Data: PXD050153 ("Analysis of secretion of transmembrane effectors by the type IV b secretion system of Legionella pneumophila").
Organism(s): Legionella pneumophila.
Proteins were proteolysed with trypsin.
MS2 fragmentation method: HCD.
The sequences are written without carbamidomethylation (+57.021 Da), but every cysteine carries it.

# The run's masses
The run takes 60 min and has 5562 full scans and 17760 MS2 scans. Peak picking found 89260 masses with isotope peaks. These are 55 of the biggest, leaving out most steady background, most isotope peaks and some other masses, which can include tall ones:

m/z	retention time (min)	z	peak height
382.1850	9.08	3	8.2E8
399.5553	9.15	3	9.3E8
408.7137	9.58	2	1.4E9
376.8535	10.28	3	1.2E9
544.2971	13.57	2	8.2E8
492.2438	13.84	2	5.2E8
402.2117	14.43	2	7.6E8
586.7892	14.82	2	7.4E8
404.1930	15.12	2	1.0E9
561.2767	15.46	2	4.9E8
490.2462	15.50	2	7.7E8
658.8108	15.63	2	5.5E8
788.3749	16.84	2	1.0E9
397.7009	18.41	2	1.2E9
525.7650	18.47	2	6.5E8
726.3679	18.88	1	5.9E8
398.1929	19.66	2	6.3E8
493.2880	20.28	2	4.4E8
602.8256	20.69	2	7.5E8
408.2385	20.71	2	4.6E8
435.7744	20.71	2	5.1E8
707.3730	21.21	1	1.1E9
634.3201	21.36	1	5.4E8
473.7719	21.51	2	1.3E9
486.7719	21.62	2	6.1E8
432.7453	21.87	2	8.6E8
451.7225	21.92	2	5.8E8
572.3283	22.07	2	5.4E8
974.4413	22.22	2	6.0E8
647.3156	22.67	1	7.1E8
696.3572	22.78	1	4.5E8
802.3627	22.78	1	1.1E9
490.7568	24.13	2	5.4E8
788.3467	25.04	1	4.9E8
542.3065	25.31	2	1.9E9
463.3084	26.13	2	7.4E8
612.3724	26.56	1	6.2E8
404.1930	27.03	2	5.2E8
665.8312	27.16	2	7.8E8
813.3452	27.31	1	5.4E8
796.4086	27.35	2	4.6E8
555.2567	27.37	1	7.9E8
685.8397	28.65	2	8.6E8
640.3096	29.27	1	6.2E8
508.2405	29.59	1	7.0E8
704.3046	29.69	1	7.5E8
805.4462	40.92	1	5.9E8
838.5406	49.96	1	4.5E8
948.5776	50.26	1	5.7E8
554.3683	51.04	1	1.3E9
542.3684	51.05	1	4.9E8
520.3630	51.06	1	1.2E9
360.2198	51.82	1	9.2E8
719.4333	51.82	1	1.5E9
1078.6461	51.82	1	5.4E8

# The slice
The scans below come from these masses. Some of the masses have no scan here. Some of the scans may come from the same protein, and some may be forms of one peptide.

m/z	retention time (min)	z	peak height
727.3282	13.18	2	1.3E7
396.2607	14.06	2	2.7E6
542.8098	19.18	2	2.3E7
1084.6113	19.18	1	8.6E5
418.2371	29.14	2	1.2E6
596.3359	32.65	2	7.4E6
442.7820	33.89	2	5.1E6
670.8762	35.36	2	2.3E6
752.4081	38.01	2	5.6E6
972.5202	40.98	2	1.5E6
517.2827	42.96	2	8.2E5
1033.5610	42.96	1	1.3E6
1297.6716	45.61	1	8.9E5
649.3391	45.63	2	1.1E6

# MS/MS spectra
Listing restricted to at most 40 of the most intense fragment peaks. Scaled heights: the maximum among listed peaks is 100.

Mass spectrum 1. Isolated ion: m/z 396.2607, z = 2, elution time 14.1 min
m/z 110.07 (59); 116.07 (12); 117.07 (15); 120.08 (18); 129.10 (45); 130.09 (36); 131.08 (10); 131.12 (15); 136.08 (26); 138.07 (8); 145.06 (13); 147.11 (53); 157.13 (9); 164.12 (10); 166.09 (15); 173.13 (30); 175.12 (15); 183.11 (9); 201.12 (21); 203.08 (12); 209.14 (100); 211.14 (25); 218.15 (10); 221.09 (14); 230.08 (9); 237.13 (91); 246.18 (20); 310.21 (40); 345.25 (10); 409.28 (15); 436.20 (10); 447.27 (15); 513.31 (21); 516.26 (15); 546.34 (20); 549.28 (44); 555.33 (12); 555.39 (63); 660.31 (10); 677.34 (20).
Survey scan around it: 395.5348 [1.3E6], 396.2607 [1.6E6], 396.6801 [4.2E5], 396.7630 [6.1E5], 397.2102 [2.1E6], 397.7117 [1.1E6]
Candidate sequences: {"HVPLVVK": "strong, 95%"}
Assigned peaks:
a2 209.14
b2 237.13
y5 555.39
imm(H) 110.07
y1 147.11
y1-H2O 129.10
internal VPL 310.21
y1-NH3 130.09
internal PL 211.14
b5 546.34
y2 246.18
internal VPLV 409.28
b4 447.27
y3 345.25

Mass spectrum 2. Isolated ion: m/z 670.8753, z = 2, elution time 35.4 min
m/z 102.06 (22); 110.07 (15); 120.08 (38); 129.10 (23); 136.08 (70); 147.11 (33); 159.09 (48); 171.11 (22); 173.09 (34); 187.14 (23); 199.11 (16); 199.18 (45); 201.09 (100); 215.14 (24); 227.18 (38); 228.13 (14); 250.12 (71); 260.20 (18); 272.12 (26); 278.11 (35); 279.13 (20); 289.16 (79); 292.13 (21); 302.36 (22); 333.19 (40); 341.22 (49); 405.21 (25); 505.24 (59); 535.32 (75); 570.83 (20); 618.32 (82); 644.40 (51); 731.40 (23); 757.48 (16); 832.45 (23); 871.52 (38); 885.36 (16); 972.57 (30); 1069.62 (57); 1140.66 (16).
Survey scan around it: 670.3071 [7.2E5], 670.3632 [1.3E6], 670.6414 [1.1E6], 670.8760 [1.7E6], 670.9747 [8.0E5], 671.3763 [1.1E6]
Candidate sequences: {"AEAPTNIAEAIIK": "very strong, 99%"}
Assigned peaks:
b2 201.09
y10++ 535.32
y10 1069.62
y6 644.40
y8 871.52
a2 173.09
y1 147.11
y9 972.57
b3 272.12
y1-H2O 129.10
imm(E) 102.06
y11++ 570.83
y2 260.20
y7 757.48
y11 1140.66

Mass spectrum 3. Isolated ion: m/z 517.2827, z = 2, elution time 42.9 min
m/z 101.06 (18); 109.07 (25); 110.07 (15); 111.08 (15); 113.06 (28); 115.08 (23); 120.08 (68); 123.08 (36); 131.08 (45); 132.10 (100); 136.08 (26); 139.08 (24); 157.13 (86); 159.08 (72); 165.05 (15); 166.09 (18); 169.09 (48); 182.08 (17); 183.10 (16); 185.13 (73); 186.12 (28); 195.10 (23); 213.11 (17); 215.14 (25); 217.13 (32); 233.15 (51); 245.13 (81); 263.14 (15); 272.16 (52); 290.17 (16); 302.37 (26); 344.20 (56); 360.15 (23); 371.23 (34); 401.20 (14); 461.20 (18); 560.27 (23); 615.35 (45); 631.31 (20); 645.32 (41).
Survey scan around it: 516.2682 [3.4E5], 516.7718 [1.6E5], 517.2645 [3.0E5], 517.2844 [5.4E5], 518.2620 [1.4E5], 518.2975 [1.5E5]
Candidate sequences: {"IATDPFVGTL": "very strong, 99%"}
Assigned peaks:
y1 132.10
a2 157.13
internal PF 245.13
b2 185.13
internal GT 159.08
imm(F) 120.08
internal PFV 344.20
y3-H2O 272.16
y2 233.15
y6-H2O 615.35
internal GT-CO 131.08
b6 645.32
y4-H2O 371.23
internal PF-CO 217.13
y2-H2O 215.14
internal DPF 360.15
internal TDPF 461.20
y3 290.17
b4 401.20

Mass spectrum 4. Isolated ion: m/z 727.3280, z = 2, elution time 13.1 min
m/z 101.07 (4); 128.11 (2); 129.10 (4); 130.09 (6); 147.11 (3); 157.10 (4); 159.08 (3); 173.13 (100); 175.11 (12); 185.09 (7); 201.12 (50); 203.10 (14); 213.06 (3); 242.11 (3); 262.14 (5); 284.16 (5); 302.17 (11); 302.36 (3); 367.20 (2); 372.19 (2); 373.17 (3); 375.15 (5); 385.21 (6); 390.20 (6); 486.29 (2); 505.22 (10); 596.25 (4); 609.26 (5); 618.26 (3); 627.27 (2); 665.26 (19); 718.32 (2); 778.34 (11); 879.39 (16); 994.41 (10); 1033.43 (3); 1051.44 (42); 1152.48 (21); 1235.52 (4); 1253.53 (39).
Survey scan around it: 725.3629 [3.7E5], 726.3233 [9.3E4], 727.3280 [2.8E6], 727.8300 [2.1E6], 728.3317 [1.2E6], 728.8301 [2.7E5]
Candidate sequences: {"TVTTGDTLCDQDK": "very strong, 99%"}
Assigned peaks:
a2 173.13
b2 201.12
y9 1051.44
y11 1253.53
y10 1152.48
y5 665.26
y7 879.39
internal TT 203.10
internal TT-CO 175.11
y6 778.34
b3 302.17
y8 994.41
y4 505.22
internal TT-H2O 185.09
y1-NH3 130.09
b4-H2O 385.21
y3 390.20
internal TTGD 375.15
b3-H2O 284.16
y2 262.14
y11-H2O 1235.52
y1-H2O 129.10
imm(Q) 101.07
y1 147.11
y3-NH3 373.17
internal TG 159.08
y9-H2O 1033.43
y11-H2O++ 618.26
y3-H2O 372.19
y11++ 627.27
prec-H2O++ 718.32

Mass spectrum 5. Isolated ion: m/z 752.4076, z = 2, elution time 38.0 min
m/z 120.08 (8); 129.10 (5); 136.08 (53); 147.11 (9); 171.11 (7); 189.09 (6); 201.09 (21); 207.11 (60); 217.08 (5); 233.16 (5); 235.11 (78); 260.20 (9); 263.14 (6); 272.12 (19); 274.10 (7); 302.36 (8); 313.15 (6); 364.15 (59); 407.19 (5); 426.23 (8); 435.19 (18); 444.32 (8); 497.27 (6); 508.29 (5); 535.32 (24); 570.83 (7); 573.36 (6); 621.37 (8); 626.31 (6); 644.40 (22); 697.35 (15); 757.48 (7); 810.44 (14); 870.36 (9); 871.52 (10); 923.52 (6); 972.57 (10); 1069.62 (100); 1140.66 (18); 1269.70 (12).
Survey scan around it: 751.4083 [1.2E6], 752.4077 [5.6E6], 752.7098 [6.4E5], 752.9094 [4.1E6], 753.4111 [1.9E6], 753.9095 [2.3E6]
Against scan 2, the neutral mass is about 163.06 Da heavier. Shared peaks include that scan's y6, y7, y8, y9, y10, y10++, y11 and y11++. Moved by the same mass: that scan's b2 to 364.15 (b3 here), b3 to 435.19 (b4 here).
Candidate sequences: {"YAEAPTNIAEAIIK": "very strong, 99%"}
Assigned peaks:
y10 1069.62
b2 235.11
a2 207.11
b3 364.15
imm(Y) 136.08
y10++ 535.32
y6 644.40
internal AE 201.09
internal AEA 272.12
y11 1140.66
b4 435.19
y12 1269.70
y8 871.52
y9 972.57
y1 147.11
y2 260.20
y4 444.32
internal PTNI 426.23
y11++ 570.83
y7 757.48
y5 573.36
internal PTNIA 497.27
internal PTNIAE 626.31
internal PTN 313.15
y1-H2O 129.10
a4 407.19

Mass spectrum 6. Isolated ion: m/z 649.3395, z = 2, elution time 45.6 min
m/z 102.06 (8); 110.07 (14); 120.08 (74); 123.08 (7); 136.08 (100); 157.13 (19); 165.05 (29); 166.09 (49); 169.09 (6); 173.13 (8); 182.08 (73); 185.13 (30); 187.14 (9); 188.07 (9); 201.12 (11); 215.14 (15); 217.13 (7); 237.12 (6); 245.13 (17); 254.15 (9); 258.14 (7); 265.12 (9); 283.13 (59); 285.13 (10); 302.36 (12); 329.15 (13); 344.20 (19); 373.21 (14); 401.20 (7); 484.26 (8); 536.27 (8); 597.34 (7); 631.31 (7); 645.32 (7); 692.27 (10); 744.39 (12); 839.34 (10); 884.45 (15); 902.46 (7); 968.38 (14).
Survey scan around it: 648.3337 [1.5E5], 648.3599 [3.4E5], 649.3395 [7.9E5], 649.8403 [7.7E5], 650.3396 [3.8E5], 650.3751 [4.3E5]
Against scan 3, this peptide measures about 264.11 Da heavier. The peaks in common include that scan's b2, b4 and b6.
Candidate sequences: {"IATDPFVGTLTY": "very strong, 99%"}
Assigned peaks:
imm(Y) 136.08
imm(F) 120.08
y1 182.08
y2 283.13
b2 185.13
a2 157.13
internal PFV 344.20
internal PF 245.13
b9-H2O 884.45
internal TL 215.14
a4 373.21
b7 744.39
y2-H2O 265.12
internal TL-CO 187.14
y5-H2O 536.27
b9 902.46
b6 645.32
internal PF-CO 217.13
internal VGT 258.14
b4 401.20

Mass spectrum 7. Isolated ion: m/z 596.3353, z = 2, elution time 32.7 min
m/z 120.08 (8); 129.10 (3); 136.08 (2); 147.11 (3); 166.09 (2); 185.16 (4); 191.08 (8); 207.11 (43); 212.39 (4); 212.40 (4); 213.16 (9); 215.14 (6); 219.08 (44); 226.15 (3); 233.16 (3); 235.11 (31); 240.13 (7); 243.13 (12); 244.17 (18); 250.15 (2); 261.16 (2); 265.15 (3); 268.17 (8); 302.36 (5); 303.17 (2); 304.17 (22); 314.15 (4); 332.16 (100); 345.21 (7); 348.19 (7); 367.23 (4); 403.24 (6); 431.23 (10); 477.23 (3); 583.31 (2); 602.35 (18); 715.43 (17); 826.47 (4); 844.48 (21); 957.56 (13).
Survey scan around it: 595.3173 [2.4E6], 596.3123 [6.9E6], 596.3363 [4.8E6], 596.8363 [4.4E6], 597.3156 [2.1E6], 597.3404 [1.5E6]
Candidate sequences: {"SFIELGTVTPK": "very strong, 99%"}
Assigned peaks:
a2 207.11
b2 235.11
y8 844.48
y6 602.35
y2 244.17
y7 715.43
y9 957.56
internal IE 243.13
imm(F) 120.08
y3 345.21
b3 348.19
internal IE-CO 215.14
y8-H2O 826.47
internal FI-CO 233.16
b4 477.23
y1-H2O 129.10
y2-H2O 226.15
y1 147.11
internal FI 261.16

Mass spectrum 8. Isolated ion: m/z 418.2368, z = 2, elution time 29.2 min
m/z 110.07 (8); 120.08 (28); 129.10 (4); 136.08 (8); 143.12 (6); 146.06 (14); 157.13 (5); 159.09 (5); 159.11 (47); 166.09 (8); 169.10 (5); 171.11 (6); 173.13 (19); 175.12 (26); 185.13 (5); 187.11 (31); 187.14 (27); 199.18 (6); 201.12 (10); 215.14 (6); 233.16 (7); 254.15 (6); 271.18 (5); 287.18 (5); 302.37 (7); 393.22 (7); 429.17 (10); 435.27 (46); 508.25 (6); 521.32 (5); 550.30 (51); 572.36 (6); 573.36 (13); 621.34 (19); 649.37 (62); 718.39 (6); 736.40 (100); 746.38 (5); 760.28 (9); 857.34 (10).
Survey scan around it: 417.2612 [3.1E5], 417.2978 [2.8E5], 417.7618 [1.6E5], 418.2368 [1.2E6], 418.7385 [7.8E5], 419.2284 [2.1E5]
Candidate sequences: {"VSVDFLR": "very strong, 99%"}
Assigned peaks:
y6 736.40
y5 649.37
y4 550.30
a2 159.11
y3 435.27
b2 187.11
imm(F) 120.08
y1 175.12
y6-H2O 718.39
b2-H2O 169.10
y2-NH3 271.18

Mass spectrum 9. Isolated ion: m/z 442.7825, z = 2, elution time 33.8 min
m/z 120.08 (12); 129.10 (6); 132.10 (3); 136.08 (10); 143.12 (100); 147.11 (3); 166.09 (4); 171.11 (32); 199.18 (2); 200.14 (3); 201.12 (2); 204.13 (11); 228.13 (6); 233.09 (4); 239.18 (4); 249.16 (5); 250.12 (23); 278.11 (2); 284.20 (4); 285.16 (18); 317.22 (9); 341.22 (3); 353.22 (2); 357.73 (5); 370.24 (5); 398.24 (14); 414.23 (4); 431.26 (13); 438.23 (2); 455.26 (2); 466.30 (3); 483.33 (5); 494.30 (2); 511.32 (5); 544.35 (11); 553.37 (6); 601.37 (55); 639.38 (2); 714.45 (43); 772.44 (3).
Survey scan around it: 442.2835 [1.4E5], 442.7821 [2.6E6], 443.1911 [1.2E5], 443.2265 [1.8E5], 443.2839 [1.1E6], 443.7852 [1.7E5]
Candidate sequences: {"GILGINIGK": "very strong, 99%"}
Assigned peaks:
a2 143.12
y6 601.37
y7 714.45
b2 171.11
internal GIN 285.16
internal LGIN 398.24
y4 431.26
y2 204.13
y5 544.35
y3 317.22
internal IN 228.13
y1-H2O 129.10
y7++ 357.73
b3 284.20
y4-NH3 414.23
y1 147.11
internal IN-CO 200.14
b4 341.22

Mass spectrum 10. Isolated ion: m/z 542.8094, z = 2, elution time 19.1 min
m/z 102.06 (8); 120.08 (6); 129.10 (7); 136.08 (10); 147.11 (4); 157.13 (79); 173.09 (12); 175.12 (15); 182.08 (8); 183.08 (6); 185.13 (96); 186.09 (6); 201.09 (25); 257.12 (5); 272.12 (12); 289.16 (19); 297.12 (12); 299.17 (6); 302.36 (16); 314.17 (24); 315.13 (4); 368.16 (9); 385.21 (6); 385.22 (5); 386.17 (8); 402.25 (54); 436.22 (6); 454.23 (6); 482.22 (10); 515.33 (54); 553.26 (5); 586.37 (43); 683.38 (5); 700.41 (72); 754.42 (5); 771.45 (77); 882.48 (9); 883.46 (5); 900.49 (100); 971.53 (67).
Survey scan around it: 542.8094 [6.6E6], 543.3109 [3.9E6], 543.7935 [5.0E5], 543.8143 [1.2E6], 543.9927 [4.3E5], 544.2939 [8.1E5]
Candidate sequences: {"IAEANAIINR": "very strong, 99%"}
Assigned peaks:
y8 900.49
b2 185.13
a2 157.13
y7 771.45
y6 700.41
y9 971.53
y4 515.33
y3 402.25
y5 586.37
internal AE 201.09
b3 314.17
y2 289.16
y1 175.12
internal AEA 272.12
internal AE-CO 173.09
internal EAN-H2O 297.12
b5-NH3 482.22
y8-H2O 882.48
imm(E) 102.06
internal AEAN 386.17
internal NAI 299.17
b4 385.21
internal AN 186.09
internal AE-H2O 183.08
y7-NH3 754.42
b6-NH3 553.26
y8-NH3 883.46
internal ANA 257.12
y3-NH3 385.22
internal EAN 315.13

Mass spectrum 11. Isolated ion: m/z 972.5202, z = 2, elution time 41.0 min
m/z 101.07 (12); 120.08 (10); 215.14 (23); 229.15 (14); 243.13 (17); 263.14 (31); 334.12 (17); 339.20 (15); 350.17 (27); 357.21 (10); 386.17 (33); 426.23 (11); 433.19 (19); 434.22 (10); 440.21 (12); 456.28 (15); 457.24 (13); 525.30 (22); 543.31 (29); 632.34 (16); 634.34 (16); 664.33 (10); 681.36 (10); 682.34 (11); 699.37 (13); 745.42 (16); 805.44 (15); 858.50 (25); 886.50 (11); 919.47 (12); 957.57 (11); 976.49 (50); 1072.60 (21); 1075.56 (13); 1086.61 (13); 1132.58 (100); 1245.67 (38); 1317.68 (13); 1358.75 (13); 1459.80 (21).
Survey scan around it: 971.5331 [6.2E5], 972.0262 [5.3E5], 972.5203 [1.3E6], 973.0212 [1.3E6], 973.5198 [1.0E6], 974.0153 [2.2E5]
Candidate sequences: {"VGNDVTLIGVGGIDSLESAK": "very strong, 99%"}
Assigned peaks:
y12 1132.58
y10 976.49
y13 1245.67
b4 386.17
internal TL 215.14
y15 1459.80
internal LE 243.13
y6 634.34
y14 1358.75
y11 1075.56
b7 699.37
y9 919.47
b7-NH3 682.34
y4 434.22
b7-H2O 681.36

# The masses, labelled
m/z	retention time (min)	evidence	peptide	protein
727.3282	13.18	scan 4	TVTTGDTLCDQDK	fusA
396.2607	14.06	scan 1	HVPLVVK	pyrD
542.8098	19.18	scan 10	IAEANAIINR	pyrD
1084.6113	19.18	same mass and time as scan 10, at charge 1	IAEANAIINR	pyrD
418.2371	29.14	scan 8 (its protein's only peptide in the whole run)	VSVDFLR	ABC transporter ATP-binding protein (A0AAN5R6Q6) (rests on one peptide)
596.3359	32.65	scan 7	SFIELGTVTPK	pyrD
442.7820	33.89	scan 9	GILGINIGK	pyrD
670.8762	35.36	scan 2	AEAPTNIAEAIIK	fusA
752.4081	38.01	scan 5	YAEAPTNIAEAIIK	fusA
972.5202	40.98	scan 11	VGNDVTLIGVGGIDSLESAK	pyrD
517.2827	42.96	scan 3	IATDPFVGTL	fusA
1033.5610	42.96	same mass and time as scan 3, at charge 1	IATDPFVGTL	fusA
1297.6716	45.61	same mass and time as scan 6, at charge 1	IATDPFVGTLTY	fusA
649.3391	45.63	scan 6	IATDPFVGTLTY	fusA

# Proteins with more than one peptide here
- Scans 1, 7, 9, 10 and 11: 5 peptides of Dihydroorotate dehydrogenase (quinone) (pyrD, Q5ZUH7). These scans cover residues 74-84, 97-106, 128-136, 205-211 and 280-299 of its 333 residues.
- Scans 2, 3, 4, 5 and 6: 5 peptides of Elongation factor G (fusA, Q5ZYP6). These scans cover residues 320-331, 386-398 and 679-692 of its 694 residues.